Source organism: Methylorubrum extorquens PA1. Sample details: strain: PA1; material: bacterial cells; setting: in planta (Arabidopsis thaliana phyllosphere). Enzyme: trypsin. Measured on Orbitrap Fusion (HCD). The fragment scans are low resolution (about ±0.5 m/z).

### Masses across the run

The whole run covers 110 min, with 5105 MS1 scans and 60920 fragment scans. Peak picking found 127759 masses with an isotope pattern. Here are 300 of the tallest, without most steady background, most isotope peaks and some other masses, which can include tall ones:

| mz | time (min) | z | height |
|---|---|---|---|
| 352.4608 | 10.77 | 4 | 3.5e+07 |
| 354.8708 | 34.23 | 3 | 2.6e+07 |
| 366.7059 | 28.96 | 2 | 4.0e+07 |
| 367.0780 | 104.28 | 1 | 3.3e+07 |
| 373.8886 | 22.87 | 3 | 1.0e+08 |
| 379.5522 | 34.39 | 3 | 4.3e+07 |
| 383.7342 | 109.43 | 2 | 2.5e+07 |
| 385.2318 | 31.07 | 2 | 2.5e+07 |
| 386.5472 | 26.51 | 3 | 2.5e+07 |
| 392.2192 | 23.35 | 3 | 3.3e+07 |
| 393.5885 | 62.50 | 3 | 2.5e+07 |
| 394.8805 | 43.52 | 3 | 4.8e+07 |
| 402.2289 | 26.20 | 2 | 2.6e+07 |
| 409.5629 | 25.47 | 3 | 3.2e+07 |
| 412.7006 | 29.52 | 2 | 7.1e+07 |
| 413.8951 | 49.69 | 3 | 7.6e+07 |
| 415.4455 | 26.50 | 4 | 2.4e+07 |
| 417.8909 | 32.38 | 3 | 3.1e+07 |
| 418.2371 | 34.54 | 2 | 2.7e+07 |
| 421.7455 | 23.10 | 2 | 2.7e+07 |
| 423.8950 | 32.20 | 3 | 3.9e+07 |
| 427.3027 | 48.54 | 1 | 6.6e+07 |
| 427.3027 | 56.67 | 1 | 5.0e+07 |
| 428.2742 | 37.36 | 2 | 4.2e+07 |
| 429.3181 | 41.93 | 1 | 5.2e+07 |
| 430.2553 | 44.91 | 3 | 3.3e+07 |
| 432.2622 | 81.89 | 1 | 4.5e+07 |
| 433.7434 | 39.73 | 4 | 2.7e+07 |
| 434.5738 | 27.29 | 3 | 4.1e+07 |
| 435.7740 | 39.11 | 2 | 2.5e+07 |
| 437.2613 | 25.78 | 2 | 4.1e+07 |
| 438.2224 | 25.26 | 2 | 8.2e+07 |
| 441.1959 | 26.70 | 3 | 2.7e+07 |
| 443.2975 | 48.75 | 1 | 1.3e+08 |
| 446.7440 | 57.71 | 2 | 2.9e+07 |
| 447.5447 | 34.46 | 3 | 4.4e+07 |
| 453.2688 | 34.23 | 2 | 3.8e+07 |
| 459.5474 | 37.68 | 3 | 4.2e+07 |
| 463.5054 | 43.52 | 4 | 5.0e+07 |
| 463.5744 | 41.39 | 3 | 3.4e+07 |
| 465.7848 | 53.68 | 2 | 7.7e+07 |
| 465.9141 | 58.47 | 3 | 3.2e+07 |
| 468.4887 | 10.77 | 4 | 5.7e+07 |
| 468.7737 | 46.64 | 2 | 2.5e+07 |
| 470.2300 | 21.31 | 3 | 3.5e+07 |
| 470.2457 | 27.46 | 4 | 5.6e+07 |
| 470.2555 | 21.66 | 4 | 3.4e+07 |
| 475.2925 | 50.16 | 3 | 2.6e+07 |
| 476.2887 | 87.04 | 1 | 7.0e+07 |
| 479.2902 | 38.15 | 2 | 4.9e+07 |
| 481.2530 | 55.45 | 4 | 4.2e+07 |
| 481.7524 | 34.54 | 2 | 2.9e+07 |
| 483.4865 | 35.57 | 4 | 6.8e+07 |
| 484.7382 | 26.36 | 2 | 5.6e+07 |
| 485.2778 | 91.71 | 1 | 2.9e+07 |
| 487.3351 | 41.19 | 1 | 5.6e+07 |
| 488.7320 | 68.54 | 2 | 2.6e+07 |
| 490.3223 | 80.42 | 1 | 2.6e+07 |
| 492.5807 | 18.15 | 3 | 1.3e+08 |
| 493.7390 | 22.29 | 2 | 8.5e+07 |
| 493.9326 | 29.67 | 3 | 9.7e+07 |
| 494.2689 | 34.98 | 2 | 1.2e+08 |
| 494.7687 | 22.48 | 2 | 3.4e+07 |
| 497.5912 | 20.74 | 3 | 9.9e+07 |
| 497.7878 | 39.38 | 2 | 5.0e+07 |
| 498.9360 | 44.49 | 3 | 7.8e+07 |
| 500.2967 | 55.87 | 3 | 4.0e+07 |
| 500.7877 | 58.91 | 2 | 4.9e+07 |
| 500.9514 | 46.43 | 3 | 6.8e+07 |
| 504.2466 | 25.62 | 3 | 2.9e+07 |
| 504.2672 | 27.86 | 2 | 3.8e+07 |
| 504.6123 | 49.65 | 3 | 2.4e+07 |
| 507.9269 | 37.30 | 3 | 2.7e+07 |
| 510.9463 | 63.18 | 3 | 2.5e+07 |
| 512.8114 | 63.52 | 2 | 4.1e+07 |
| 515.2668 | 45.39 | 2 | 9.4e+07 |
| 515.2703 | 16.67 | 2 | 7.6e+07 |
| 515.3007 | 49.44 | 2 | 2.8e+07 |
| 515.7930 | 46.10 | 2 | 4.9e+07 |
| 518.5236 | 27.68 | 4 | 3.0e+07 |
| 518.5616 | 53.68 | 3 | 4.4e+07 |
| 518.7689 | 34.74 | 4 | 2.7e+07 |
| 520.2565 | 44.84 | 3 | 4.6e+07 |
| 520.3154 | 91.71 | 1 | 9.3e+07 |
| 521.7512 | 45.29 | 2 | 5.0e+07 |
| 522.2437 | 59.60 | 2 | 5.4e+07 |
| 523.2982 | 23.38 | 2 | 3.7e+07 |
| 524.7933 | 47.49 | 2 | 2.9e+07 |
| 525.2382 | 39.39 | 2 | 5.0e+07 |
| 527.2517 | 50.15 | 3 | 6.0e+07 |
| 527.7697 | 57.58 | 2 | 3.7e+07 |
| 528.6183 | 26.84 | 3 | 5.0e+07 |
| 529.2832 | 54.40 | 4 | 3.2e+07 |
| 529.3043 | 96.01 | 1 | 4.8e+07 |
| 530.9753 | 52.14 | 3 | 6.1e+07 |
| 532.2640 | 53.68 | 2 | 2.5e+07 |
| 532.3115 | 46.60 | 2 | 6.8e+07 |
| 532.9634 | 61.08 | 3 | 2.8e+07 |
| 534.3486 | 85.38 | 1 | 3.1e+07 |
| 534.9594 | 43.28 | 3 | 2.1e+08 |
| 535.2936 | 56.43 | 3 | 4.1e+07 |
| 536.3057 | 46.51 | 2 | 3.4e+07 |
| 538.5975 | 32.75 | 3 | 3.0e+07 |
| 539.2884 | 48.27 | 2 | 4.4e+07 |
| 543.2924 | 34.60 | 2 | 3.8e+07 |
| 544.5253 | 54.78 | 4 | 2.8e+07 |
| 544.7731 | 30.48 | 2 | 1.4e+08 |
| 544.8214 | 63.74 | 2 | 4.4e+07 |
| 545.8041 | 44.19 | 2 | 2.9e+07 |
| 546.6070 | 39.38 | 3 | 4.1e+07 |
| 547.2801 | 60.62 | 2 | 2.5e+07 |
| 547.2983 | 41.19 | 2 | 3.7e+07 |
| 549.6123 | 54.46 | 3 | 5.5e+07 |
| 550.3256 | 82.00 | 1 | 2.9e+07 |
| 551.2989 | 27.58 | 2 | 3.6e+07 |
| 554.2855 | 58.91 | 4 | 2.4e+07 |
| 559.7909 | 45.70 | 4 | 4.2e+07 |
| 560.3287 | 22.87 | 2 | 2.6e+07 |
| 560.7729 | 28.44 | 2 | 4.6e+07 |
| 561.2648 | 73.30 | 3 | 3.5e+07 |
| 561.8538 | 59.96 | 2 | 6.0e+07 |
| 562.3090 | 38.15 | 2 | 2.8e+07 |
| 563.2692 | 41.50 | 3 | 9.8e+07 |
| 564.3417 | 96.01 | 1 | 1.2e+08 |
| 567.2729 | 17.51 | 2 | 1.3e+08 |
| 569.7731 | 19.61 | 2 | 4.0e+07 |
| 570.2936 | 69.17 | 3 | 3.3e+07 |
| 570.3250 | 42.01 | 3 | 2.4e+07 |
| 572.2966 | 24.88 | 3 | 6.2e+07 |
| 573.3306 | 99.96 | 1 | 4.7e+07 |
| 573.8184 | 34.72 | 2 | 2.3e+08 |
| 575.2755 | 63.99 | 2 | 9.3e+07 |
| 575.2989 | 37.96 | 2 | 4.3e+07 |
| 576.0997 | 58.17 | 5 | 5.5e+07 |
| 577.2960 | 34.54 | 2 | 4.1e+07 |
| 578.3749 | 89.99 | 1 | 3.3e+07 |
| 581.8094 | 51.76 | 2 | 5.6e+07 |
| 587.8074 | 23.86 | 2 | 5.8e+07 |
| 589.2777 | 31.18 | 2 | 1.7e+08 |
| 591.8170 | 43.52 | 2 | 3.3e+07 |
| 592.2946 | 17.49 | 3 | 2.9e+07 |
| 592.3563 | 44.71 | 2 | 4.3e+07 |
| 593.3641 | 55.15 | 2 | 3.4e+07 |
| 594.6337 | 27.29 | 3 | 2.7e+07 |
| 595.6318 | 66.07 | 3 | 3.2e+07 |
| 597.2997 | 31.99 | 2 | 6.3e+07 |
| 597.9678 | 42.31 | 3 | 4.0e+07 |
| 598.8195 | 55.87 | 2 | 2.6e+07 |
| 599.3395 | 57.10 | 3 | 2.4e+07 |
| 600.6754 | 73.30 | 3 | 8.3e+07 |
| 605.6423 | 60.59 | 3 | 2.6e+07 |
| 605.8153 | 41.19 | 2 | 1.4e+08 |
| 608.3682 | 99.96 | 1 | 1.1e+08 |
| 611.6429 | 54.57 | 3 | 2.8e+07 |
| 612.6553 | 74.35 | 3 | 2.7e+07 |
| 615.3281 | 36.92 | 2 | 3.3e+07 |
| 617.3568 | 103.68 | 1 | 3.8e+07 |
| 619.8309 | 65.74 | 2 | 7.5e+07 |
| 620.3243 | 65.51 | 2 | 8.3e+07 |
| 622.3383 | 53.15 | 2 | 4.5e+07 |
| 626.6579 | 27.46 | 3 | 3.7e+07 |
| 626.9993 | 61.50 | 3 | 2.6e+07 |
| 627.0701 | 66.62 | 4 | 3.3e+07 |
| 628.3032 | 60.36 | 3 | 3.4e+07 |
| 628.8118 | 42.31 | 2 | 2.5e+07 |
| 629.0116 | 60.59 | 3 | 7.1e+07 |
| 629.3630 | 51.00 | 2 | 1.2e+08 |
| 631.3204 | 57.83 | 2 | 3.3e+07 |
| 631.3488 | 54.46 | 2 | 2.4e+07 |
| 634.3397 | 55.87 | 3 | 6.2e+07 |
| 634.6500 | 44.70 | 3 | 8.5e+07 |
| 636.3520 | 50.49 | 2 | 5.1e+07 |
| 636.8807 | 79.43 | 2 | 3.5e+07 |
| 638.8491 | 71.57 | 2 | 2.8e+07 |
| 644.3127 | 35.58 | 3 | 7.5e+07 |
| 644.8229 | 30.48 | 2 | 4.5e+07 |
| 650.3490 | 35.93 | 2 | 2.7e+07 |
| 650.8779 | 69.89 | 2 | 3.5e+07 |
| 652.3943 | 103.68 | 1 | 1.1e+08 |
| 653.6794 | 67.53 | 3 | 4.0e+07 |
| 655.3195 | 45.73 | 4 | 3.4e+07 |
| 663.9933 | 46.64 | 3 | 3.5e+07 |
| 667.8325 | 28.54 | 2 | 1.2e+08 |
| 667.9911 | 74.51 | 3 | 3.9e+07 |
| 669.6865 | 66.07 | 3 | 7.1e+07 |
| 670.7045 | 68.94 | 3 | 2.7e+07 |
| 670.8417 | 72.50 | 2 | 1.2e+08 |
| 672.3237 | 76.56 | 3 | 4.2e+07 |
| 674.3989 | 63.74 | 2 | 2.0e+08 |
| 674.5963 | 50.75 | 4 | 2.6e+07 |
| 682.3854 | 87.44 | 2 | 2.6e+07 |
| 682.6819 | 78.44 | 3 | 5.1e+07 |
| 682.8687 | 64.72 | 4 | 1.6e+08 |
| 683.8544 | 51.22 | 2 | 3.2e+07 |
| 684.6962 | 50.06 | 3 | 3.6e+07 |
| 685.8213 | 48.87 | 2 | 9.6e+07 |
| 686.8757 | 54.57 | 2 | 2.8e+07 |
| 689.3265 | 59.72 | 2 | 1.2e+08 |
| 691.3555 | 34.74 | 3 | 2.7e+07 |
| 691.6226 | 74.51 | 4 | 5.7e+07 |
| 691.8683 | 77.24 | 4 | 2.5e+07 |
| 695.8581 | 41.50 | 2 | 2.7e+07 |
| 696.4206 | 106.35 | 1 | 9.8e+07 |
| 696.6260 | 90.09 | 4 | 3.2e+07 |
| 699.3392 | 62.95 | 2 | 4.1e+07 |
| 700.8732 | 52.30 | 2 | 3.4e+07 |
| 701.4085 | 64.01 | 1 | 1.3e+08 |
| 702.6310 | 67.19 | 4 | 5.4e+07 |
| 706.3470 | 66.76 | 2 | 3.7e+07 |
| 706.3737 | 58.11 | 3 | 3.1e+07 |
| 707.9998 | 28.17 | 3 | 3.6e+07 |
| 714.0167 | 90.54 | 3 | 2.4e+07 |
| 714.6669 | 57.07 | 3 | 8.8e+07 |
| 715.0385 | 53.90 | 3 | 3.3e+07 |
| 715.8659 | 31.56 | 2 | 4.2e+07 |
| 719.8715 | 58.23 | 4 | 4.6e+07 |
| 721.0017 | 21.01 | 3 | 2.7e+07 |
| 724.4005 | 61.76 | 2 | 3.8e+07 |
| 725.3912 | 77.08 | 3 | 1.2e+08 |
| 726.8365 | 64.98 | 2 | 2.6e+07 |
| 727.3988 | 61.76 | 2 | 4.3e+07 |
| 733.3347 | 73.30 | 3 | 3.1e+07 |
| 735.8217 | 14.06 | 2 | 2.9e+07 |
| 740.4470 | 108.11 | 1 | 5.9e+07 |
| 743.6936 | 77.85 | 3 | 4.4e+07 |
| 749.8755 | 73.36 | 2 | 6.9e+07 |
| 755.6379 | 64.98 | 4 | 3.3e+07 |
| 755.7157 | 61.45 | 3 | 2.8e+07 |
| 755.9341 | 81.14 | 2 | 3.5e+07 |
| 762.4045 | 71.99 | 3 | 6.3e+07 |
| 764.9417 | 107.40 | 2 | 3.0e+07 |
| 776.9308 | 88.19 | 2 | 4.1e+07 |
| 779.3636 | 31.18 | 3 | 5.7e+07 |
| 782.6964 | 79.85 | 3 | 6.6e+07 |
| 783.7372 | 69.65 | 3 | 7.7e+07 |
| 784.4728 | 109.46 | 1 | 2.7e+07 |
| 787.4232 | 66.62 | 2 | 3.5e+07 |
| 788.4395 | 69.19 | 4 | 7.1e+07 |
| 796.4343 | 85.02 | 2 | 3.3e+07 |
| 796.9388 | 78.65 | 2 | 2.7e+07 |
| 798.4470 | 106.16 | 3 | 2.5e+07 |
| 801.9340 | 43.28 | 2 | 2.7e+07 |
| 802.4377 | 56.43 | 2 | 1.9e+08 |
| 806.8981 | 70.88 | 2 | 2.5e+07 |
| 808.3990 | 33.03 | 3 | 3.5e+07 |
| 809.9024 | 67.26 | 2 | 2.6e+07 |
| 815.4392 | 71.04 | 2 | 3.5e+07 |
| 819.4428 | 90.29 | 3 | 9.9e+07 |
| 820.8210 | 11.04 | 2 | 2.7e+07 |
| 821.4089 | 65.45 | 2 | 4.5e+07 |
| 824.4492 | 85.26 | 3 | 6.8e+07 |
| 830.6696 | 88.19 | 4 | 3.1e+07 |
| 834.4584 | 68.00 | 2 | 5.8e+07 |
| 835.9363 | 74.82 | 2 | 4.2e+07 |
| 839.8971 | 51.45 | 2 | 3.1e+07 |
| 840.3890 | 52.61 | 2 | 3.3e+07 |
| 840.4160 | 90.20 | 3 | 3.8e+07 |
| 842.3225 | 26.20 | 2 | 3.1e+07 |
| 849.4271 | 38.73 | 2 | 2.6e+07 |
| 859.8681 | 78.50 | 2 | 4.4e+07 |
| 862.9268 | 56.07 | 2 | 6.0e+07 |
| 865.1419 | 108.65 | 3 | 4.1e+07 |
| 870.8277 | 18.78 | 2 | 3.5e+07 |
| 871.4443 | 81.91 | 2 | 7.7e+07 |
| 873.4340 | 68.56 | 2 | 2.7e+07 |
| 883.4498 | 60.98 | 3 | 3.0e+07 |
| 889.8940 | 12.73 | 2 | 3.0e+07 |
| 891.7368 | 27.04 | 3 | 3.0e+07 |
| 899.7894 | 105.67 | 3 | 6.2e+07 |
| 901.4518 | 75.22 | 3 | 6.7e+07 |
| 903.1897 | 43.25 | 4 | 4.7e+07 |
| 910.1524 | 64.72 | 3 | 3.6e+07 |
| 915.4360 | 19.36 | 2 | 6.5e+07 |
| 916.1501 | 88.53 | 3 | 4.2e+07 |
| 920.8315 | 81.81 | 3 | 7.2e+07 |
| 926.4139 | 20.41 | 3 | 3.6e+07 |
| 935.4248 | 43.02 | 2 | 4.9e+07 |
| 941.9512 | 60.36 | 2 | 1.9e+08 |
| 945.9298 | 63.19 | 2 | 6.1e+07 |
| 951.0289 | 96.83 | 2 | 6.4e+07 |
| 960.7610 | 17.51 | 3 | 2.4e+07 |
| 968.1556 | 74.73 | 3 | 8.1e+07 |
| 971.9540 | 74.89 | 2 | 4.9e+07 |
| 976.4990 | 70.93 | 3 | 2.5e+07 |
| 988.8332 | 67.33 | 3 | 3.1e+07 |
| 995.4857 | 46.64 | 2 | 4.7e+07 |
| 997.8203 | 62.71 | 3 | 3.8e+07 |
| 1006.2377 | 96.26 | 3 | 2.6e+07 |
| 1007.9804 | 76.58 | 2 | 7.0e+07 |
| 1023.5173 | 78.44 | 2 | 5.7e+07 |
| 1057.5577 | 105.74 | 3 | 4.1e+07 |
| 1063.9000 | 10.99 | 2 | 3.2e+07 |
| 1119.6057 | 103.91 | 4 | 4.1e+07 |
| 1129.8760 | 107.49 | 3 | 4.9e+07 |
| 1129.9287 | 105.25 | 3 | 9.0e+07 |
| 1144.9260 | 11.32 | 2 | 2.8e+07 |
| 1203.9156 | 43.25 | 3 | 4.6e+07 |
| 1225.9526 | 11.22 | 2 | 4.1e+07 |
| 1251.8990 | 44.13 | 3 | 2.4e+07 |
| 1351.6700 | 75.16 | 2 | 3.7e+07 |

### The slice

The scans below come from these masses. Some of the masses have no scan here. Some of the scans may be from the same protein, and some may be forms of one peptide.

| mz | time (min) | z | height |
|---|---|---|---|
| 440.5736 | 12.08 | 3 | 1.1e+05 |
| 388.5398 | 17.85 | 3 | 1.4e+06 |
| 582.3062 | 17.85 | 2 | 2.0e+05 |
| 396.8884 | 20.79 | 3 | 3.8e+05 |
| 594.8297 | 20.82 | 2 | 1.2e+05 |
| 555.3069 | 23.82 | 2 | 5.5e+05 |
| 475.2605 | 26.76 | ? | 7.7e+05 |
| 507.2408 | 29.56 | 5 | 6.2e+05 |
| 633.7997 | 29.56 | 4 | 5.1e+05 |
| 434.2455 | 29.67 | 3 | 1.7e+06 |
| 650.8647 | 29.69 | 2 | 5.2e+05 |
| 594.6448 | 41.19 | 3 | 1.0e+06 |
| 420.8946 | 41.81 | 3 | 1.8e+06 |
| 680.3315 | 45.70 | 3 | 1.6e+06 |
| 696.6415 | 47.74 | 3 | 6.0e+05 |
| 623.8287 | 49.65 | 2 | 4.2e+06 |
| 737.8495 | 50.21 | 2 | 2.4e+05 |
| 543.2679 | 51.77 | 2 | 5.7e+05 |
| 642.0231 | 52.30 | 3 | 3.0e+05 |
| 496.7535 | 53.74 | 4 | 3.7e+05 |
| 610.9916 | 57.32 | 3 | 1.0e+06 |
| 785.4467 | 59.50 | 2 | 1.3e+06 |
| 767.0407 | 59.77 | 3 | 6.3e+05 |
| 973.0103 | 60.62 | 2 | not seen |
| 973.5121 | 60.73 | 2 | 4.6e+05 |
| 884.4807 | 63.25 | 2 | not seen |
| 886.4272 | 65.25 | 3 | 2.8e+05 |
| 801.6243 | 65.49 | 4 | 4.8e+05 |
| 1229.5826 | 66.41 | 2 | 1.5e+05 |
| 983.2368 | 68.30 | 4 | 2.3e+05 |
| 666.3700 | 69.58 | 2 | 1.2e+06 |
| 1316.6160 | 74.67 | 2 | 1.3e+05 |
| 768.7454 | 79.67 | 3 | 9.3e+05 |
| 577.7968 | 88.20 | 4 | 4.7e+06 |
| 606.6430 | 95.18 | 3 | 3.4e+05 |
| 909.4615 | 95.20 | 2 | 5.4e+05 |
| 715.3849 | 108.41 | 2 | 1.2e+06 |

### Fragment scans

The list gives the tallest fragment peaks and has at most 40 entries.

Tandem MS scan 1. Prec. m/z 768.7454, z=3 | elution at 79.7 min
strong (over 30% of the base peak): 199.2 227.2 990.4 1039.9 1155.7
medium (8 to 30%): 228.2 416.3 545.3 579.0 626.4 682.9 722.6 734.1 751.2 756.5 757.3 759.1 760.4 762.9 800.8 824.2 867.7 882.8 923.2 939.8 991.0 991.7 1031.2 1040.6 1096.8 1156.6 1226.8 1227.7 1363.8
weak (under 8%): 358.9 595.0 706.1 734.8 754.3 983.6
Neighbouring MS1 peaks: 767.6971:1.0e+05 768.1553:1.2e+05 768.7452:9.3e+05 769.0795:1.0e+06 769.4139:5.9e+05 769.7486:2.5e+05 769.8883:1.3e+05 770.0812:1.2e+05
ID: ILVTNDDGIHAPGLETLEGIAR
Estimated probability: 99%
From: 5'-nucleotidase SurE (surE, A9VY48, Methylorubrum extorquens)
Identified fragments: a2+ (199.2), b2+ (227.2), y4+ (416.3), y5+ (545.3), b7-NH3+ (754.3), parent-H2O+++ (762.9), b16++ (824.2), y17++ (882.8), y18++ (939.8), y9-H2O+ (983.6), y19++ (990.4), y20++ (1039.9), y10-H2O+ (1040.6), y11+ (1155.7), y12+ (1226.8), y13+ (1363.8)

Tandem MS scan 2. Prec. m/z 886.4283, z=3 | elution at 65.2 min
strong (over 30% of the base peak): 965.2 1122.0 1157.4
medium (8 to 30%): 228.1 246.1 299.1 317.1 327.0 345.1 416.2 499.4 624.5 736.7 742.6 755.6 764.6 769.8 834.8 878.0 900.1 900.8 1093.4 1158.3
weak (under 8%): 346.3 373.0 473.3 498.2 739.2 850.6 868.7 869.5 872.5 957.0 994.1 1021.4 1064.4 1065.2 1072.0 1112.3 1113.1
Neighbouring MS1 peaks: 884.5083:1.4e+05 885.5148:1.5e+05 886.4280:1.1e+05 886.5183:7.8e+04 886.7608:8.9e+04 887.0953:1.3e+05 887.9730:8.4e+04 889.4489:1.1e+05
ID: [+43.0058]-DSVAGGSIESVEATEAETPPENLRR
Estimated probability: 35%
From: Uncharacterized protein (BK022_24945, A0A1S1P052, Methylorubrum extorquens), if the peptide is right
Identified fragments: b2-H2O+ (228.1), b2+ (246.1), a3+ (317.1), b3-H2O+ (327.0), b3+ (345.1), b4+ (416.2), b5+ (473.3), y13++ (742.6), y16++ (900.1), y18++ (1021.4), y19++ (1064.4), y20++ (1093.4), y21++ (1122.0), y22++ (1157.4)

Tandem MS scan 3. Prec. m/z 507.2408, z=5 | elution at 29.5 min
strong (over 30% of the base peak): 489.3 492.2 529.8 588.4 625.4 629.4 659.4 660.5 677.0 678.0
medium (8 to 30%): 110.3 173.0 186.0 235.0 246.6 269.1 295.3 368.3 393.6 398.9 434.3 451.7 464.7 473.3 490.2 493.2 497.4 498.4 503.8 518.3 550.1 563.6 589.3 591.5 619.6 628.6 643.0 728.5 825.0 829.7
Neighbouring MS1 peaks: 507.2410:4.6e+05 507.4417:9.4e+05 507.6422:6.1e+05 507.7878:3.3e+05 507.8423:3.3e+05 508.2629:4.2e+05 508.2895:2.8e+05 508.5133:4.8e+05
ID: YRGDPATANPHPEGSDAHAVWQR
Estimated probability: 99%
From: Uncharacterized protein (BK022_22425, A0A1S1P1I1, Methylorubrum extorquens)
Identified fragments: b4++ (246.6), b5++ (295.3), y6++ (398.9), y7++ (434.3), y12+++ (451.7), y3+ (489.3), b4+ (492.2), b4+ iso1 (493.2), y13+++ (497.4), parent-H2O^5 (503.8), y14+++ (529.8), y4+ (588.4), b18+++ or y17+++ (625.4), y11++ (628.6), y5+ (659.4), y12++ (677.0)

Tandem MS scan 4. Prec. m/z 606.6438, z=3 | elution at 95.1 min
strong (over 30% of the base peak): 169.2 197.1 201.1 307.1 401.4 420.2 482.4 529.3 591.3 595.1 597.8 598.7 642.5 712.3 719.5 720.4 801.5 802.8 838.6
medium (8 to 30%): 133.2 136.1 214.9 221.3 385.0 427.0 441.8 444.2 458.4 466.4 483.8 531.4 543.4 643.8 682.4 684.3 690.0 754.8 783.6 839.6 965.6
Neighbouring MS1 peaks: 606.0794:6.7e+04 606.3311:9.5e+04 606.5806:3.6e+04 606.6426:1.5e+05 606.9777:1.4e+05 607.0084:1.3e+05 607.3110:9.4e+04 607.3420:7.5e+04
ID: GPDTIEVAGC[+57.0215]VLSVLC[+57.0215]K
Estimated probability: 90%
From: DUF2147 domain-containing protein (KEC54_13420, A0AAX3WLX7, Methylorubrum extorquens)
Identified fragments: y2+ (307.1), y3+ (420.2), b12-H2O++ (597.8), b7+ (712.3), y6+ (719.5), y6+ iso1 (720.4)

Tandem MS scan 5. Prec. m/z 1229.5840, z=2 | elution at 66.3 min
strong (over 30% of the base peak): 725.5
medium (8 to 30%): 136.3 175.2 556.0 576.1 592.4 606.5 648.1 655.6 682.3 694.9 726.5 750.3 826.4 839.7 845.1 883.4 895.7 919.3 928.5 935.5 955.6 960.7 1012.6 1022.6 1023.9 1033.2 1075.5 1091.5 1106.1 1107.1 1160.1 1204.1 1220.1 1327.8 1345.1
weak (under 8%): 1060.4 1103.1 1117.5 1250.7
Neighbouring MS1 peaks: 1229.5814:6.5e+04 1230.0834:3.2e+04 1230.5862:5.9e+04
ID: DSVAGGSIESVEATEAETPPENLR
Estimated probability: 60%
From: Uncharacterized protein (BK022_24945, A0A1S1P052, Methylorubrum extorquens), if the peptide is right
Identified fragments: y1+ or a2+ (175.2), y12-H2O++ (655.6), y6+ (725.5), y6+ iso1 (726.5), y7+ (826.4), y8+ (955.6), y12+ (1327.8)

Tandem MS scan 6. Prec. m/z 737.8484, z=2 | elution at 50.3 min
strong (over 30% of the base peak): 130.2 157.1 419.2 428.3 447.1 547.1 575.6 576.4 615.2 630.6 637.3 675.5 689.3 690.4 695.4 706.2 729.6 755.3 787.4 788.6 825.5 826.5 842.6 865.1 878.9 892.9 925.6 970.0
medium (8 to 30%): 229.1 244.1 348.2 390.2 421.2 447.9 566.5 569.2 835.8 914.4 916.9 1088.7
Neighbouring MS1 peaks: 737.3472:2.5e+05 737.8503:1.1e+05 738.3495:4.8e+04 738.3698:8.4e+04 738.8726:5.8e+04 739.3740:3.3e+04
ID: unknown

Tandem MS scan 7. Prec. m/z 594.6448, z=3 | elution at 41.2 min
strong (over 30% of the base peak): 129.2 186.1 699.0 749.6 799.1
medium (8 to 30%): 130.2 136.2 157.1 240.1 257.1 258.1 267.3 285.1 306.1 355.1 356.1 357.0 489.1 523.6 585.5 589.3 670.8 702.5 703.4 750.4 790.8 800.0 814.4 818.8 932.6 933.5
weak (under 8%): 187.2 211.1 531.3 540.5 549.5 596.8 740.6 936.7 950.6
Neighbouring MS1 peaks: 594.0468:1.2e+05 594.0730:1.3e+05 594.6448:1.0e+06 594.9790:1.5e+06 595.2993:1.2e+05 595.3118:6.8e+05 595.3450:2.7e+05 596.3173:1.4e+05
ID: GKVTGFLEFDRQEQK
Estimated probability: 99%
From: Glutamate synthase subunit beta (KEC54_18005, A0AAX3WBY2, Methylorubrum extorquens)
Identified fragments: y1-H2O+ (129.2), b2+ (186.1), a3+ or y2-H2O+ (257.1), b3+ (285.1), y8-H2O++ (531.3), y8++ (540.5), y9++ (596.8), y10++ (670.8), y11++ (699.0), b7+ (703.4), y12-H2O++ (740.6), y12++ (749.6), y13++ (799.1), b8-H2O+ (814.4), b14++ (818.8), y7+ (950.6)

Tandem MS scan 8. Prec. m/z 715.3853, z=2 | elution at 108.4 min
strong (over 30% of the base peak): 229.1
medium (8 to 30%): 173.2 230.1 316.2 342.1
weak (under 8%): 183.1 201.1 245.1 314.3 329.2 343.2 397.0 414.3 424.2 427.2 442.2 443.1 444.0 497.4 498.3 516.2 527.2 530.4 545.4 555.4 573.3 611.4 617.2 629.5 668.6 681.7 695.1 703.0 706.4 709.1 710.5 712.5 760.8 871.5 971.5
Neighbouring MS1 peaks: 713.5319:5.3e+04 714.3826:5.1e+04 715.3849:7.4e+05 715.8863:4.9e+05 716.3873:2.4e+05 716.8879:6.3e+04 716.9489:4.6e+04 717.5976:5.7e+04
ID: SIDEALMGATVLPL
Estimated probability: 99%
From: Glutamate synthase subunit beta (KEC54_18005, A0AAX3WBY2, Methylorubrum extorquens)
Identified fragments: a2+ (173.2), b2-H2O+ (183.1), b2+ (201.1), y2+ (229.1), b3+ (316.2), y3+ (342.1), b4-H2O+ (427.2), b5-H2O+ (498.3), b5+ (516.2), b6-H2O+ (611.4), parent-H2O++ (706.4), b10-H2O+ (971.5)

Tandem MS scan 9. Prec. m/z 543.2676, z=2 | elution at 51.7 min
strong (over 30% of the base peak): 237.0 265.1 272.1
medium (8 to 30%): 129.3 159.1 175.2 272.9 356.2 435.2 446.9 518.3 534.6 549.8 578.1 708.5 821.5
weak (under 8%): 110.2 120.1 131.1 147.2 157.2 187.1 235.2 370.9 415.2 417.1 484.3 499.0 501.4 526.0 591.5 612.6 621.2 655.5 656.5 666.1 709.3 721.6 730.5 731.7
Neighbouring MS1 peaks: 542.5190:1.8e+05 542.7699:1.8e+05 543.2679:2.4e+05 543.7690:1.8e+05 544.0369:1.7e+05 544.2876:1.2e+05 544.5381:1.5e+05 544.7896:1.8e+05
ID: TYLSSFDPR
Estimated probability: 99%
From: Electron transport protein SenC-related (TK0001_2509, A0A2N9AP20, Methylorubrum extorquens)
Identified fragments: immonium F (120.1), y1-H2O+ (157.2), y1+ (175.2), a2+ (237.0), b2+ (265.1), y2+ (272.1), parent-H2O++ (534.6), y5+ (621.2), y6+ (708.5), y6+ iso1 (709.3), y7+ (821.5)

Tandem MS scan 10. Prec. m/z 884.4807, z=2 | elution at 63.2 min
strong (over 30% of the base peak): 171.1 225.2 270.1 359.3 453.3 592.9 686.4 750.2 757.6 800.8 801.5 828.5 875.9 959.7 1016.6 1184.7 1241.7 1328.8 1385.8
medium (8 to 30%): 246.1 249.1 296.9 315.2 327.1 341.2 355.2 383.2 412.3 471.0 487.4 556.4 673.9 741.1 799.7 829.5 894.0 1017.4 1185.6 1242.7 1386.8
ID: VAVIGSGPAGMAAAQQLAR
Estimated probability: 99%
From: Glutamate synthase subunit beta (KEC54_18005, A0AAX3WBY2, Methylorubrum extorquens)
Identified fragments: b2+ (171.1), y2+ (246.1), b3+ (270.1), a4+ (355.2), y3+ (359.3), b4+ (383.2), a5+ (412.3), y4+ (487.4), a7+ (556.4), y12++ (592.9), y6+ (686.4), y16-H2O++ (741.1), y16++ (750.2), y7+ (757.6), y17++ (799.7), y8+ (828.5), y8+ iso1 (829.5), parent-H2O++ (875.9), y9+ (959.7), y10+ (1016.6), y10+ iso1 (1017.4), y12+ (1184.7), y12+ iso1 (1185.6), y13+ (1241.7), y13+ iso1 (1242.7), y14+ (1328.8), y15+ (1385.8), y15+ iso1 (1386.8)

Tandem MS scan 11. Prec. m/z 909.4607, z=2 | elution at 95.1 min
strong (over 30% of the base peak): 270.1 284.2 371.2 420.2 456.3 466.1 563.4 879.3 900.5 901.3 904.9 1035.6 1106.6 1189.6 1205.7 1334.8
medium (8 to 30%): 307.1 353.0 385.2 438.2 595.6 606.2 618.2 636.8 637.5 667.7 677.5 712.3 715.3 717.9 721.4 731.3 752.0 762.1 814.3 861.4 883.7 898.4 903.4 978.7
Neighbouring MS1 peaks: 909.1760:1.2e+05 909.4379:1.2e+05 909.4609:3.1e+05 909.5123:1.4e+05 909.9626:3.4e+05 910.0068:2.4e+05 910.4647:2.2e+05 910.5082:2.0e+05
Same neutral mass as scan 4, in a different charge state and at about the same time. Recurring here: scan 4's b7+, y2+ and y3+.
ID: GPDTIEVAGC[+57.0215]VLSVLC[+57.0215]K
Estimated probability: 98%
From: DUF2147 domain-containing protein (KEC54_13420, A0AAX3WLX7, Methylorubrum extorquens)
Identified fragments: b3+ (270.1), y2+ (307.1), b4-H2O+ (353.0), b4+ (371.2), y3+ (420.2), a5+ (456.3), b5-H2O+ (466.1), y5+ (606.2), y12++ (667.7), b7+ (712.3), parent-H2O++ (900.5), y8+ (978.7), y9+ (1035.6), y10+ (1106.6), y11+ (1205.7), y12+ (1334.8)

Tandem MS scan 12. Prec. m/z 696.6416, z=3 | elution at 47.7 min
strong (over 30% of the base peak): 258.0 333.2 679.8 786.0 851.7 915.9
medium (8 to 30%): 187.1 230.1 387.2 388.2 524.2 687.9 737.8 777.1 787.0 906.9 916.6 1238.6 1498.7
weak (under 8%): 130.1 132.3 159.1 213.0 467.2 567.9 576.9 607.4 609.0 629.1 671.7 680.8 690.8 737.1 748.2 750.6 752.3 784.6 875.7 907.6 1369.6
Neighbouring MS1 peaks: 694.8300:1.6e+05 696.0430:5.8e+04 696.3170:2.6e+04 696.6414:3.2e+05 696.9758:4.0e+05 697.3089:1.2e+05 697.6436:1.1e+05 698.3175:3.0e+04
ID: AWEMPDGEAAEREAPDSRA
Estimated probability: 90%
From: Uncharacterized protein (BK022_22425, A0A1S1P1I1, Methylorubrum extorquens)
Identified fragments: immonium W (159.1), a2+ (230.1), b2+ (258.0), y3+ (333.2), b3+ (387.2), b3+ iso1 (388.2), y15+++ (524.2), y16+++ (567.9), y13++ (679.8), parent-H2O+++ (690.8), y14++ (737.8), y15-H2O++ (777.1), y15++ (786.0), y16++ (851.7), y17-H2O++ (906.9), y17++ (915.9)

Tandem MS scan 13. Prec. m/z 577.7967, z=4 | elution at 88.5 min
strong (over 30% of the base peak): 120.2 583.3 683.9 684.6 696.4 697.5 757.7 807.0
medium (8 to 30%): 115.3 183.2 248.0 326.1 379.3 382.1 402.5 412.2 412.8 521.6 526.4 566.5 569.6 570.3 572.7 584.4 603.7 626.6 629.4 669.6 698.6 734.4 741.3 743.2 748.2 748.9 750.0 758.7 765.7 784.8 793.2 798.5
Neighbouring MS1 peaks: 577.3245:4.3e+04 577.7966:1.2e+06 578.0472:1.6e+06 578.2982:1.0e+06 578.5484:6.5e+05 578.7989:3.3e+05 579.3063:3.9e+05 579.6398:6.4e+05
ID: unassigned

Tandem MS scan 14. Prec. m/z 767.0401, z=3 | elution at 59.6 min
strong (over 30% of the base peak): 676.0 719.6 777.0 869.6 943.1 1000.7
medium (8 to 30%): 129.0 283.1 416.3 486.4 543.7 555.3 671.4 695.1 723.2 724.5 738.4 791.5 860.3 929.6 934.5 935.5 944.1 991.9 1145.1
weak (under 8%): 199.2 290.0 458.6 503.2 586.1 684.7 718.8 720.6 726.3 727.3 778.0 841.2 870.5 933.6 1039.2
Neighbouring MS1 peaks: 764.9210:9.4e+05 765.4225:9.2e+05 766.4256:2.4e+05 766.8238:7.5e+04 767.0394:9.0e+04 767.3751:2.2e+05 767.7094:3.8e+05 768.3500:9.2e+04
ID: NGQDFGQDSPLDVARPADLQR
Estimated probability: 90%
From: Uncharacterized protein (BK022_24945, A0A1S1P052, Methylorubrum extorquens)
Identified fragments: b3-NH3+ (283.1), y3+ (416.3), y12++ (676.0), y13++ (719.6), b14++ or y20-H2O+++ (723.2), y14++ (777.0), y15++ (841.2), y16++ (869.6), b18-H2O++ (933.6), y17++ (943.1), y18-H2O++ or y18-NH3++ (991.9), y18++ (1000.7)

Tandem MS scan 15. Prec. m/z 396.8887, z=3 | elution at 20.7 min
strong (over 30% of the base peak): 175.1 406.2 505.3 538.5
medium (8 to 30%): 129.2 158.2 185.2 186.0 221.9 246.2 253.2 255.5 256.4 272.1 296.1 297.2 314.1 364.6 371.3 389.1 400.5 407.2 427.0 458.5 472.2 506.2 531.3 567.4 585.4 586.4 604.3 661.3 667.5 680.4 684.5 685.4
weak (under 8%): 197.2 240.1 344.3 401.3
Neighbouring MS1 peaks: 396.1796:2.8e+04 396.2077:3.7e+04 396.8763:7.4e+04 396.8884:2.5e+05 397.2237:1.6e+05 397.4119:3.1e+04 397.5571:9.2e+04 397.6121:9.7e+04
ID: KGQLTGVVC[+57.0215]AR
Estimated probability: 99%
From: Glutamate synthase subunit beta (KEC54_18005, A0AAX3WBY2, Methylorubrum extorquens)
Identified fragments: y1+ (175.1), b2+ (186.0), y2+ (246.2), y4++ (253.2), b3-NH3+ (297.2), b3+ (314.1), y3-NH3+ (389.1), y3+ (406.2), y3+ iso1 (407.2), b9++ (472.2), y4+ (505.3), y4+ iso1 (506.2), b6+ (585.4), y5+ (604.3), y6+ (661.3), b7+ (684.5), b7+ iso1 (685.4)

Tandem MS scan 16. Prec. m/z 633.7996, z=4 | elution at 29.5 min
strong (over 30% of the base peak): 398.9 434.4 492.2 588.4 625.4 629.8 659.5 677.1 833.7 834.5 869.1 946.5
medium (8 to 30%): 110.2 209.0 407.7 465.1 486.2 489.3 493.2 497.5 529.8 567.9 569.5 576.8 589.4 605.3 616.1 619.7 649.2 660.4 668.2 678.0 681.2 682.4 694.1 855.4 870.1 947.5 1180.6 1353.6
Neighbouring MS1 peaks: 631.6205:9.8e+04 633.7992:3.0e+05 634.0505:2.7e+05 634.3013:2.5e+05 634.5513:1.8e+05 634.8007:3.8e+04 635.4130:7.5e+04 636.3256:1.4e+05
Same neutral mass as scan 3, at another charge and at about the same time. Shared peaks include scan 3's y3+, y4+, y5+, y6++, y7++, y12++, y13+++ and y14+++.
ID: YRGDPATANPHPEGSDAHAVWQR
Estimated probability: 99%
From: Uncharacterized protein (BK022_22425, A0A1S1P1I1, Methylorubrum extorquens)
Identified fragments: immonium H (110.2), y6++ (398.9), y7++ (434.4), y3+ (489.3), b4+ or y8++ (492.2), y13+++ (497.5), y14+++ (529.8), y15+++ (567.9), y4+ (588.4), b18+++ or y17+++ (625.4), parent-H2O++++ (629.8), y5+ (659.5), y12++ (677.1), y19+++ (681.2), b20+++ (682.4), b16++ (833.7), b17++ (869.1), b9+ (946.5), b9+ iso1 (947.5), b11+ (1180.6)

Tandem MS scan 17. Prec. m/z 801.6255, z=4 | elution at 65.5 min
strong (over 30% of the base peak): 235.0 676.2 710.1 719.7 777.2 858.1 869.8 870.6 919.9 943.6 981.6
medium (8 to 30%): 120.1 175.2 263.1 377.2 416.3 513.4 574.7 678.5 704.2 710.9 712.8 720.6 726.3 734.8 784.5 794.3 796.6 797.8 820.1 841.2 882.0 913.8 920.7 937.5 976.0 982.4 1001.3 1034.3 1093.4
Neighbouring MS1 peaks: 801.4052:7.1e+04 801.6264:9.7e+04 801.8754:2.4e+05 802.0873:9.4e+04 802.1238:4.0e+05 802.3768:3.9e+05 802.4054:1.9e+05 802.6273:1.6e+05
ID: DFNANADRNGQDFGQ[+0.9840]DSPLDVARPADLQR
Estimated probability: 35%
Not ruled out: DFNANADRN[+0.9840]GQDFGQDSPLDVARPADLQR (10%)
Positional isomers that this scan does not fully resolve.
From: Uncharacterized protein (BK022_24945, A0A1S1P052, Methylorubrum extorquens), if the peptide is right
Identified fragments (first sequence): immonium F (120.1), y1+ (175.2), a2+ (235.0), b2+ (263.1), b3+ (377.2), y3+ (416.3), y9++ or y4-H2O+ (513.4), y12++ (676.2), y13++ (719.7), y14++ (777.2), y23+++ (858.1), y16++ (869.8), y25+++ (919.9), y17++ (943.6), b18++ (976.0), y27+++ (981.6), y18++ or b9-NH3+ (1001.3), y20++ (1093.4)

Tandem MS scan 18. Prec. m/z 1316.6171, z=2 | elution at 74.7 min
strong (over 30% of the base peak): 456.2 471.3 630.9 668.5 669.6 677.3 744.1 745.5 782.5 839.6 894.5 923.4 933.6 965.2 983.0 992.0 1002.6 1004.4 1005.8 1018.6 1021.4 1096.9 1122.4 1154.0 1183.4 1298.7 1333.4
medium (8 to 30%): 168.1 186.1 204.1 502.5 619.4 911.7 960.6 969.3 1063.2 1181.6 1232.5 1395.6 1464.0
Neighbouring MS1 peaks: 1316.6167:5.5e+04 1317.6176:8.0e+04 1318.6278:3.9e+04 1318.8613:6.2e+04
ID: C[+57.0215]GGGYC[+57.0215]GVIAATAGAGLDAQNPDPALR
Estimated probability: 90%
From: DUF2147 domain-containing protein (KEC54_13420, A0AAX3WLX7, Methylorubrum extorquens)
Identified fragments: y4+ (456.2), y6+ (668.5), y7+ (782.5), y19++ (911.7), y10+ (1096.9), a16+ (1395.6)

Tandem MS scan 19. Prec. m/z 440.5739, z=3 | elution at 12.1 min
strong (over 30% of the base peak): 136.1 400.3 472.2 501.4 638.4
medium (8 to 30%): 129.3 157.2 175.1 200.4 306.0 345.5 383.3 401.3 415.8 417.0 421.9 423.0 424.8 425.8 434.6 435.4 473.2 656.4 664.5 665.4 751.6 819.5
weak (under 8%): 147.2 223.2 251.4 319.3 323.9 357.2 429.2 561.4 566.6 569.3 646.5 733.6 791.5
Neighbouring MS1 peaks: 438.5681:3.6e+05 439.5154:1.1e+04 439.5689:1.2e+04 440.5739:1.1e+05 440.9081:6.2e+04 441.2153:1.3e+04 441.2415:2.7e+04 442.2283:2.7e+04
ID: RISDPSYTPKR
Estimated probability: 99%
From: Uncharacterized protein (BK022_24945, A0A1S1P052, Methylorubrum extorquens)
Identified fragments: a1+ (129.3), immonium Y (136.1), y1-H2O+ (157.2), y1+ (175.1), y5-H2O++ (323.9), b3+ (357.2), y3-NH3+ (383.3), y3+ (400.3), y3+ iso1 (401.3), y7-H2O++ (415.8), y7++ (424.8), parent-H2O+++ (434.6), b4+ (472.2), b4+ iso1 (473.2), y4+ (501.4), b5+ (569.3), b6-H2O+ (638.4), y5-H2O+ (646.5), b6+ (656.4), y5+ (664.5), y5+ iso1 (665.4), y6+ (751.6), b7+ (819.5)

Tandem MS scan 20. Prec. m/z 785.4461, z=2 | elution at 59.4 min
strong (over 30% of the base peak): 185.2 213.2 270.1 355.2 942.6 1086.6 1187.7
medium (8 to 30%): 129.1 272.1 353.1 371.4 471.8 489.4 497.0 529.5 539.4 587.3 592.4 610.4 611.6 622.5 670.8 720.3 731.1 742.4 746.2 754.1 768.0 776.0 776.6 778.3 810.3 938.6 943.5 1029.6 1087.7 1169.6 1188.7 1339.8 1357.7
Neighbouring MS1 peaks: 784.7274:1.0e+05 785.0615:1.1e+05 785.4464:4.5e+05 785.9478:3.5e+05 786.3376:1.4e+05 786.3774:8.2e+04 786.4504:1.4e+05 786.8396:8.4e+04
ID: IVGLTGSPEQVAATVK
Estimated probability: 90%
From: Electron transport protein SenC-related (TK0001_2509, A0A2N9AP20, Methylorubrum extorquens)
Identified fragments: a2+ (185.2), b2+ (213.2), b3+ (270.1), a4+ (355.2), y9++ (471.8), y5+ (489.4), b7-H2O+ (610.4), parent-H2O++ (776.6), y9+ (942.6), y9+ iso1 (943.5), y10+ (1029.6), y11+ (1086.6), y11+ iso1 (1087.7), y12+ (1187.7), y12+ iso1 (1188.7), y14-H2O+ (1339.8), y14+ (1357.7)

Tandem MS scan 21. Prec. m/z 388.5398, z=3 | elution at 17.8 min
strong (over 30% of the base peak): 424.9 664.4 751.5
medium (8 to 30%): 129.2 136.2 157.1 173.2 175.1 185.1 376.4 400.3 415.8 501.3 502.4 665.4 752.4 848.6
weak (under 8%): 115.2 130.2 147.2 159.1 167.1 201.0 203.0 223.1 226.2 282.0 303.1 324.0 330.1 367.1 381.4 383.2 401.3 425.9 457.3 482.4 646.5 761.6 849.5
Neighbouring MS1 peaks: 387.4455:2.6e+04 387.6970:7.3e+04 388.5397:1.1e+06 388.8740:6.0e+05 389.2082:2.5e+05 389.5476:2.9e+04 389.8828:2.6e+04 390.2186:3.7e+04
Against scan 19, the neutral mass is about 156.10 Da lighter. Recurring here: scan 19's y1+, y3+, y4+, y5+, y6+ and y7++.
ID: ISDPSYTPKR
Estimated probability: 99%
From: Uncharacterized protein (BK022_24945, A0A1S1P052, Methylorubrum extorquens)
Identified fragments: immonium Y (136.2), y1-H2O+ (157.1), a2+ (173.2), y1+ (175.1), y2+ (303.1), y6++ (376.4), y3+ (400.3), y3+ iso1 (401.3), y7-H2O++ (415.8), y7++ (424.9), y4+ (501.3), y4+ iso1 (502.4), y5+ (664.4), y5+ iso1 (665.4), y6+ (751.5), y6+ iso1 (752.4), y7+ (848.6), y7+ iso1 (849.5)

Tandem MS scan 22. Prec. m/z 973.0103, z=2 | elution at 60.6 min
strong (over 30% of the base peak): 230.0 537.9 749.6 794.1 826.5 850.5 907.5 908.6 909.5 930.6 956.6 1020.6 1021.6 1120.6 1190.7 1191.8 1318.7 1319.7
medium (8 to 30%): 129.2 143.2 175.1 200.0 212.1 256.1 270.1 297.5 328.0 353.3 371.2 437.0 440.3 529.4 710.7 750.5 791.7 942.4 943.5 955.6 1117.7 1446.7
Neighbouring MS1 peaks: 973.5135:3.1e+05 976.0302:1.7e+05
ID: AVVTQQGAAVLGTGGPTFDR
Estimated probability: 99%
From: Uncharacterized protein (Mchl_5015, B7KTG0, Methylorubrum extorquens)
Identified fragments: a2+ (143.2), y1+ (175.1), b3+ (270.1), b4-H2O+ (353.3), b4+ (371.2), y7+ (749.6), b9+ (826.5), y8+ (850.5), y9+ (907.5), b10-NH3+ (908.6), b10-NH3+ iso1 (909.5), y10+ (1020.6), y12+ (1190.7), y12+ iso1 (1191.8), y14+ (1318.7), y14+ iso1 (1319.7), y15+ (1446.7)

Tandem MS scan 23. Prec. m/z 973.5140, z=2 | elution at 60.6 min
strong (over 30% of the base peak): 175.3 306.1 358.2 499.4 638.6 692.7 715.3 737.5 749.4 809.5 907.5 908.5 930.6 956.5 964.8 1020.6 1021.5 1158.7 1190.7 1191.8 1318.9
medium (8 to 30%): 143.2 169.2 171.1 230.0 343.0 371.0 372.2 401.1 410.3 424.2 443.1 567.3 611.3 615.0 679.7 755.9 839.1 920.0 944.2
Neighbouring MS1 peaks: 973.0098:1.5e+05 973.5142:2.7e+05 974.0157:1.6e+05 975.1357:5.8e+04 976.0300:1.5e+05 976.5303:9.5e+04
ID: AVVTQQGAAVLGTGGPTFDR selected as M+1
Estimated probability: 99%
From: Uncharacterized protein (Mchl_5015, B7KTG0, Methylorubrum extorquens)
Identified fragments: a2+ (143.2), b2+ (171.1), y1+ (175.3), b5+ (499.4), b8-H2O+ (737.5), y7+ (749.4), b9-NH3+ (809.5), y9+ (907.5), y10+ (1020.6), y10+ iso1 (1021.5), y12+ (1190.7), y12+ iso1 (1191.8), y14+ (1318.9)

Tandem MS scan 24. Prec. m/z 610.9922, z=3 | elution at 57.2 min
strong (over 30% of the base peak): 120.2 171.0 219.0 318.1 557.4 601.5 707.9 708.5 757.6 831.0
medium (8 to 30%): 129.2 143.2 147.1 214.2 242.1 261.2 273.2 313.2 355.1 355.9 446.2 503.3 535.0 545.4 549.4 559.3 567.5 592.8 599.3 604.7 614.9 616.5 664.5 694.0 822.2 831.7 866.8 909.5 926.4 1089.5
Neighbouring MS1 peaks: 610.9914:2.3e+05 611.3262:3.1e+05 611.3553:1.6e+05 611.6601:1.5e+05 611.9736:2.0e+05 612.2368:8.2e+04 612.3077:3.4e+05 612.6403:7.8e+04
ID: VAFVSVDPERDTPASLK
Estimated probability: 99%
From: Electron transport protein SenC-related (TK0001_2509, A0A2N9AP20, Methylorubrum extorquens)
Identified fragments: immonium F (120.2), y1-H2O+ (129.2), a2+ (143.2), y1+ (147.1), b2+ (171.0), y2-H2O+ (242.1), b3+ (318.1), y10++ (557.4), y6-NH3+ or b11-H2O++ (599.3), y11++ (614.9), y6+ (616.5), y12++ (664.5), y14++ (757.6), y15++ (831.0), y16++ (866.8), b9-H2O+ (926.4)

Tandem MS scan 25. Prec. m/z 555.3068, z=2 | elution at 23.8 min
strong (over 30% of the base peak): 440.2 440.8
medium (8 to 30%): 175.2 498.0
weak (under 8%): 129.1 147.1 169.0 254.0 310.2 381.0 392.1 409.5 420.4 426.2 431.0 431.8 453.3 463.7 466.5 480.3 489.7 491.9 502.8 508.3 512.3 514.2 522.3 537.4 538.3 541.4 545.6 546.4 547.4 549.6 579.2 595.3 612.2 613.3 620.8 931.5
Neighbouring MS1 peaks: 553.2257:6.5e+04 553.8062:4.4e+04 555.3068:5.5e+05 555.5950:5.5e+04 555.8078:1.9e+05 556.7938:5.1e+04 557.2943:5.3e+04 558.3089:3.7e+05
ID: QLRVDPEPR
Estimated probability: 60%
From: Uncharacterized protein (KEC54_24690, A0AAX3WG75, Methylorubrum extorquens), if the peptide is right
Identified fragments: y1+ (175.2), y4+ (498.0)

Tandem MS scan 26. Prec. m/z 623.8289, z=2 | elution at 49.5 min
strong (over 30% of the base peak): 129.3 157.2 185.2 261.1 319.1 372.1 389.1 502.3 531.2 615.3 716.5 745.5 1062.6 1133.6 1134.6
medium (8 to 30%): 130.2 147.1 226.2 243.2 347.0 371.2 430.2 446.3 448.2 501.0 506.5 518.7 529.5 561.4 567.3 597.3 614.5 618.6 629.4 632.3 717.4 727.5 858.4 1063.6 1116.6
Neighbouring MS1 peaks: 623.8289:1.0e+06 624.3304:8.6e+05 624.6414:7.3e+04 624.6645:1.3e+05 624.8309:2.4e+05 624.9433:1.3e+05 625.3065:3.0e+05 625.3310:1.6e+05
ID: no confident match

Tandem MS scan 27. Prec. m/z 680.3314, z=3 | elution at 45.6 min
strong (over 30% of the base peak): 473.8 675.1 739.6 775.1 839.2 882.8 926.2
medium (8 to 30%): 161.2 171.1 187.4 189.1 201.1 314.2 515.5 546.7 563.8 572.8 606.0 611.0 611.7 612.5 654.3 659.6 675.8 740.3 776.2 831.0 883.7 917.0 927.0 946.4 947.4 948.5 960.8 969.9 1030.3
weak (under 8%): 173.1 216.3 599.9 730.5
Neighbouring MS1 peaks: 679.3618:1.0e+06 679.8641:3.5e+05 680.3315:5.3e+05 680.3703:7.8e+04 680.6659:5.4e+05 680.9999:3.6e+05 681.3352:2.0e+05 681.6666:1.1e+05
ID: TSSSQAEGAEREFQAATLR
Estimated probability: 99%
From: Glutamate synthase subunit beta (KEC54_18005, A0AAX3WBY2, Methylorubrum extorquens)
Identified fragments: a2+ (161.2), b2-H2O+ (171.1), b2+ (189.1), y9++ (546.7), y10++ (611.0), y6+ (659.6), y12++ (675.1), y13++ (739.6), y14++ (775.1), y15++ (839.2), y16++ (882.8), y17-H2O++ (917.0), y17++ (926.2), y18++ (969.9)

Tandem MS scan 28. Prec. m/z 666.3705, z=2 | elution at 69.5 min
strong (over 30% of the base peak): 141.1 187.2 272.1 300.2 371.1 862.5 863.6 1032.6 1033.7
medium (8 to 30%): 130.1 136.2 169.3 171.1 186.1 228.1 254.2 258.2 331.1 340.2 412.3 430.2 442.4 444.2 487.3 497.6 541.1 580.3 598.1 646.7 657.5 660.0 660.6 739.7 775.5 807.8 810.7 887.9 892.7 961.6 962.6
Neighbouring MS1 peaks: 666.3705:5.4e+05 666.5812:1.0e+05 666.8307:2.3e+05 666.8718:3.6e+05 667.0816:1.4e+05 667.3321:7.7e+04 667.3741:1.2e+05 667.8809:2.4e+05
ID: LWAVSETLTGVR
Estimated probability: 99%
From: SDR family oxidoreductase (KEC54_20445, A0A2N9AN09, Methylorubrum extorquens)
Identified fragments: a2+ (272.1), b2+ (300.2), b3+ (371.1), parent-H2O++ (657.5), y7+ (775.5), y8+ (862.5), y8+ iso1 (863.6), y9+ (961.6), y9+ iso1 (962.6), y10+ (1032.6), y10+ iso1 (1033.7)

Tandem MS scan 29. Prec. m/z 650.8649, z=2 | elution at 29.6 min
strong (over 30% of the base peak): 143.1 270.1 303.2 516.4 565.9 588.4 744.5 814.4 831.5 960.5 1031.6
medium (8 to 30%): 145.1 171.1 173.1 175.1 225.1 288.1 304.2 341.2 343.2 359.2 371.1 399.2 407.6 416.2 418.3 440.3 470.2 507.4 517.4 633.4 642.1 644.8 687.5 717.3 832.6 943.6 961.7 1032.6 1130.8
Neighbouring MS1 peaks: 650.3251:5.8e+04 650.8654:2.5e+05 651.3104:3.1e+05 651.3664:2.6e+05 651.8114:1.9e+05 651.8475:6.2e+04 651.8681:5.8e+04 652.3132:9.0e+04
ID: GLVAESGVAVDKR
Estimated probability: 99%
From: Glutamate synthase subunit beta (KEC54_18005, A0AAX3WBY2, Methylorubrum extorquens)
Identified fragments: a2+ (143.1), b2+ (171.1), y1+ (175.1), b3+ (270.1), y2+ (303.2), b4+ (341.2), y8++ (416.2), y3+ (418.3), b5+ (470.2), y10-H2O++ (507.4), y10++ (516.4), y11++ (565.9), y5+ (588.4), parent-H2O++ (642.1), y6+ (687.5), y7+ (744.5), y8-NH3+ (814.4), y8+ (831.5), y8+ iso1 (832.6), y9+ (960.5), y9+ iso1 (961.7), y10+ (1031.6), y10+ iso1 (1032.6)

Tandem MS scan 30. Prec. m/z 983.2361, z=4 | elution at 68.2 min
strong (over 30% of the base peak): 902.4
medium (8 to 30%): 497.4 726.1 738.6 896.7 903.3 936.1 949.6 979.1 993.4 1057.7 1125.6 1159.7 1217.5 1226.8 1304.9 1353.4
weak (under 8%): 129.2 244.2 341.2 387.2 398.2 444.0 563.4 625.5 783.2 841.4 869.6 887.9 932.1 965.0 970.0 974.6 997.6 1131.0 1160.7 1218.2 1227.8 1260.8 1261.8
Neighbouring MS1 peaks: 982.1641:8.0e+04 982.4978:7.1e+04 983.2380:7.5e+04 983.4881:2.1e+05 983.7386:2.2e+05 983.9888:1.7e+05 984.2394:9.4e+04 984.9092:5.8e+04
ID: KLVGVQIMQAGTPSSN[+0.9840]GFEGSLYNPNDGKTYSGSVTPK
Estimated probability: 55%
Not ruled out: KLVGVQIMQAGTPSSNGFEGSLYN[+0.9840]PNDGKTYSGSVTPK (20%); KLVGVQIMQAGTPSSNGFEGSLYNPN[+0.9840]DGKTYSGSVTPK (15%)
Positional isomers that this scan does not fully resolve.
From: DUF2147 domain-containing protein (KEC54_13420, A0AAX3WLX7, Methylorubrum extorquens)
Identified fragments (first sequence): y1-H2O+ (129.2), y2+ (244.2), b3+ (341.2), b5+ (497.4), b6+ (625.5), y14++ (726.1), b7+ (738.6), y15++ (783.2), b8+ (869.6), y26+++ (902.4), y27+++ (936.1), y19++ or b20-H2O++ (993.4), b9+ (997.6), y20++ (1057.7), b11+ (1125.6), y21++ (1131.0), y22++ (1159.7), y23++ (1217.5), b12+ (1226.8), b12+ iso1 (1227.8), y24++ (1260.8)

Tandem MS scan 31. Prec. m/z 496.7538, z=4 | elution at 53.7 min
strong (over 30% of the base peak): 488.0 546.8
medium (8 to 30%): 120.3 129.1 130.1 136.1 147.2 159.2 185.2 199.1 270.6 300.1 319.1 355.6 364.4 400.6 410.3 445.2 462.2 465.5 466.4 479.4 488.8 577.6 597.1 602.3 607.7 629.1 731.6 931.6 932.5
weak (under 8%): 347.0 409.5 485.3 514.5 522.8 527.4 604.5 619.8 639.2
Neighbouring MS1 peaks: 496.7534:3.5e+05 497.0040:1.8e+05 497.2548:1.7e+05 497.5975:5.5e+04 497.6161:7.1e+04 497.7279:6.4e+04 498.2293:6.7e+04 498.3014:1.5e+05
ID: HFREFTLPLDEHDLSK
Estimated probability: 99%
From: Glutamate synthase subunit beta (KEC54_18005, A0AAX3WBY2, Methylorubrum extorquens)
Identified fragments: immonium F (120.3), y1-H2O+ (129.1), y1+ (147.2), y4-NH3+ (445.2), y4+ (462.2), y9++ (527.4), b13+++ (546.8), b10-H2O++ (619.8), b10++ (629.1), b7+ (931.6)

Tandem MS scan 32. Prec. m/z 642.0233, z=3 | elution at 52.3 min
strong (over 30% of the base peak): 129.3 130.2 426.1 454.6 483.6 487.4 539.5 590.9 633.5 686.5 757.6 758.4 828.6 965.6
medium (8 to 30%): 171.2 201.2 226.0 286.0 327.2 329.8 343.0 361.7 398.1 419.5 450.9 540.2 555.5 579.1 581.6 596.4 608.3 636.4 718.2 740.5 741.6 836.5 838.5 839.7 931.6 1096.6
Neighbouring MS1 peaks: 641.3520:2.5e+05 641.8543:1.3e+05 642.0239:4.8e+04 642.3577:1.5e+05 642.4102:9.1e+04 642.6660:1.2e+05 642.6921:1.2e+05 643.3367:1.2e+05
Against scan 10, the neutral mass is about 156.10 Da heavier. Recurring here: that scan's y4+, y6+, y7+ and y8+. Shifted by that mass: scan 10's b2+ to 327.2 (b3+ here), b4+ to 539.5 (b5+ here).
ID: RVAVIGSGPAGMAAAQQLAR
Estimated probability: 99%
From: Glutamate synthase subunit beta (KEC54_18005, A0AAX3WBY2, Methylorubrum extorquens)
Identified fragments: a1+ (129.3), b3+ (327.2), b9++ (419.5), b10++ (454.6), b11++ (483.6), y4+ (487.4), b5+ (539.5), b6+ (596.4), parent-H2O+++ (636.4), y6+ (686.5), b8+ (740.5), y7+ (757.6), y7+ iso1 (758.4), y8+ (828.6), b11+ (965.6), b12+ (1096.6)

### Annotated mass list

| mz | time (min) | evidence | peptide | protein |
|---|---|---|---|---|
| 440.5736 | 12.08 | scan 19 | RISDPSYTPKR | Uncharacterized protein (A0A1S1P052) |
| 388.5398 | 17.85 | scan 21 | ISDPSYTPKR | Uncharacterized protein (A0A1S1P052) |
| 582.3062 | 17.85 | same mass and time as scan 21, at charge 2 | ISDPSYTPKR | Uncharacterized protein (A0A1S1P052) |
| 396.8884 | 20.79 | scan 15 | KGQLTGVVC[+57.0215]AR | Glutamate synthase subunit beta (A0AAX3WBY2) |
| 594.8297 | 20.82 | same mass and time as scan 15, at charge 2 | KGQLTGVVC[+57.0215]AR | Glutamate synthase subunit beta (A0AAX3WBY2) |
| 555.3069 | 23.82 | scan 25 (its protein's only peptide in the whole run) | QLRVDPEPR (uncertain) | Uncharacterized protein (A0AAX3WG75), if the peptide is right (rests on one peptide) |
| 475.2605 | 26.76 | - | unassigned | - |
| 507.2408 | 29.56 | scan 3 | YRGDPATANPHPEGSDAHAVWQR | Uncharacterized protein (A0A1S1P1I1) |
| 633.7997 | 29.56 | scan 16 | YRGDPATANPHPEGSDAHAVWQR | Uncharacterized protein (A0A1S1P1I1) |
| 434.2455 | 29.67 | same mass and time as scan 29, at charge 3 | GLVAESGVAVDKR | Glutamate synthase subunit beta (A0AAX3WBY2) |
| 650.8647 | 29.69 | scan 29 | GLVAESGVAVDKR | Glutamate synthase subunit beta (A0AAX3WBY2) |
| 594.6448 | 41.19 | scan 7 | GKVTGFLEFDRQEQK | Glutamate synthase subunit beta (A0AAX3WBY2) |
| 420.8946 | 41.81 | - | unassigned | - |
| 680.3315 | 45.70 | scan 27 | TSSSQAEGAEREFQAATLR | Glutamate synthase subunit beta (A0AAX3WBY2) |
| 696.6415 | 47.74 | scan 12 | AWEMPDGEAAEREAPDSRA | Uncharacterized protein (A0A1S1P1I1) |
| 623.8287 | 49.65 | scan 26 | unassigned | - |
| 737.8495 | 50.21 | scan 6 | unassigned | - |
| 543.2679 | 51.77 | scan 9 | TYLSSFDPR | Electron transport protein SenC-related (A0A2N9AP20) |
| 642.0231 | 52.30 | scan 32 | RVAVIGSGPAGMAAAQQLAR | Glutamate synthase subunit beta (A0AAX3WBY2) |
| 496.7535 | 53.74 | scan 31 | HFREFTLPLDEHDLSK | Glutamate synthase subunit beta (A0AAX3WBY2) |
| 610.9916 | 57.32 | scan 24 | VAFVSVDPERDTPASLK | Electron transport protein SenC-related (A0A2N9AP20) |
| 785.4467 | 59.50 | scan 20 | IVGLTGSPEQVAATVK | Electron transport protein SenC-related (A0A2N9AP20) |
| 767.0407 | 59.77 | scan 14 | NGQDFGQDSPLDVARPADLQR | Uncharacterized protein (A0A1S1P052) |
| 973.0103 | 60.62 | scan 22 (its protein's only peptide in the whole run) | AVVTQQGAAVLGTGGPTFDR | Uncharacterized protein (B7KTG0) (rests on one peptide) |
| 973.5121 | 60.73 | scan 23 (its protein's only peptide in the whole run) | AVVTQQGAAVLGTGGPTFDR selected as M+1 | Uncharacterized protein (B7KTG0) (rests on one peptide) |
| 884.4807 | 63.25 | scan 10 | VAVIGSGPAGMAAAQQLAR | Glutamate synthase subunit beta (A0AAX3WBY2) |
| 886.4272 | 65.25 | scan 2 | [+43.0058]-DSVAGGSIESVEATEAETPPENLRR (only a guess) | Uncharacterized protein (A0A1S1P052), if the peptide is right |
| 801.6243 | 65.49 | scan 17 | DFNANADRNGQDFGQ[+0.9840]DSPLDVARPADLQR (only a guess) | Uncharacterized protein (A0A1S1P052), if the peptide is right |
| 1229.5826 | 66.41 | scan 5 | DSVAGGSIESVEATEAETPPENLR (uncertain) | Uncharacterized protein (A0A1S1P052), if the peptide is right |
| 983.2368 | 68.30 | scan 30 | KLVGVQIMQAGTPSSN[+0.9840]GFEGSLYNPNDGKTYSGSVTPK (site uncertain) | DUF2147 domain-containing protein (A0AAX3WLX7) |
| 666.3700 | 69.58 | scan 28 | LWAVSETLTGVR | SDR family oxidoreductase (A0A2N9AN09) |
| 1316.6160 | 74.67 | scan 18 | C[+57.0215]GGGYC[+57.0215]GVIAATAGAGLDAQNPDPALR | DUF2147 domain-containing protein (A0AAX3WLX7) |
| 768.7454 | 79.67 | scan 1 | ILVTNDDGIHAPGLETLEGIAR | surE |
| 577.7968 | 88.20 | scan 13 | unassigned | - |
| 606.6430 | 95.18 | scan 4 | GPDTIEVAGC[+57.0215]VLSVLC[+57.0215]K | DUF2147 domain-containing protein (A0AAX3WLX7) |
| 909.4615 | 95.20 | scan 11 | GPDTIEVAGC[+57.0215]VLSVLC[+57.0215]K | DUF2147 domain-containing protein (A0AAX3WLX7) |
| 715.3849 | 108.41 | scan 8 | SIDEALMGATVLPL | Glutamate synthase subunit beta (A0AAX3WBY2) |

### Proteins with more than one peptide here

- Scans 3, 12 and 16: 2 peptides of Uncharacterized protein (BK022_22425, A0A1S1P1I1, Methylorubrum extorquens). These scans cover residues 20-61 of its 61 residues.
- Scans 4, 11, 18 and 30: 3 peptides of DUF2147 domain-containing protein (KEC54_13420, A0AAX3WLX7, Methylorubrum extorquens). These scans cover residues 56-82 and 85-139 of its 147 residues.
- Scans 7, 8, 10, 15, 27, 29, 31 and 32: 8 peptides of Glutamate synthase subunit beta (KEC54_18005, A0AAX3WBY2, Methylorubrum extorquens). These scans cover residues 2-16, 26-41, 147-166, 342-360, 366-376, 409-421 and 464-477 of its 477 residues.
- Scans 9, 20 and 24: 3 peptides of Electron transport protein SenC-related (TK0001_2509, A0A2N9AP20, Methylorubrum extorquens). These scans cover residues 105-146 of its 200 residues.
- Scans 14, 19 and 21: 3 peptides of Uncharacterized protein (BK022_24945, A0A1S1P052, Methylorubrum extorquens). These scans cover residues 20-40 and 87-97 of its 97 residues. Scans 2, 5 and 17 may belong here too.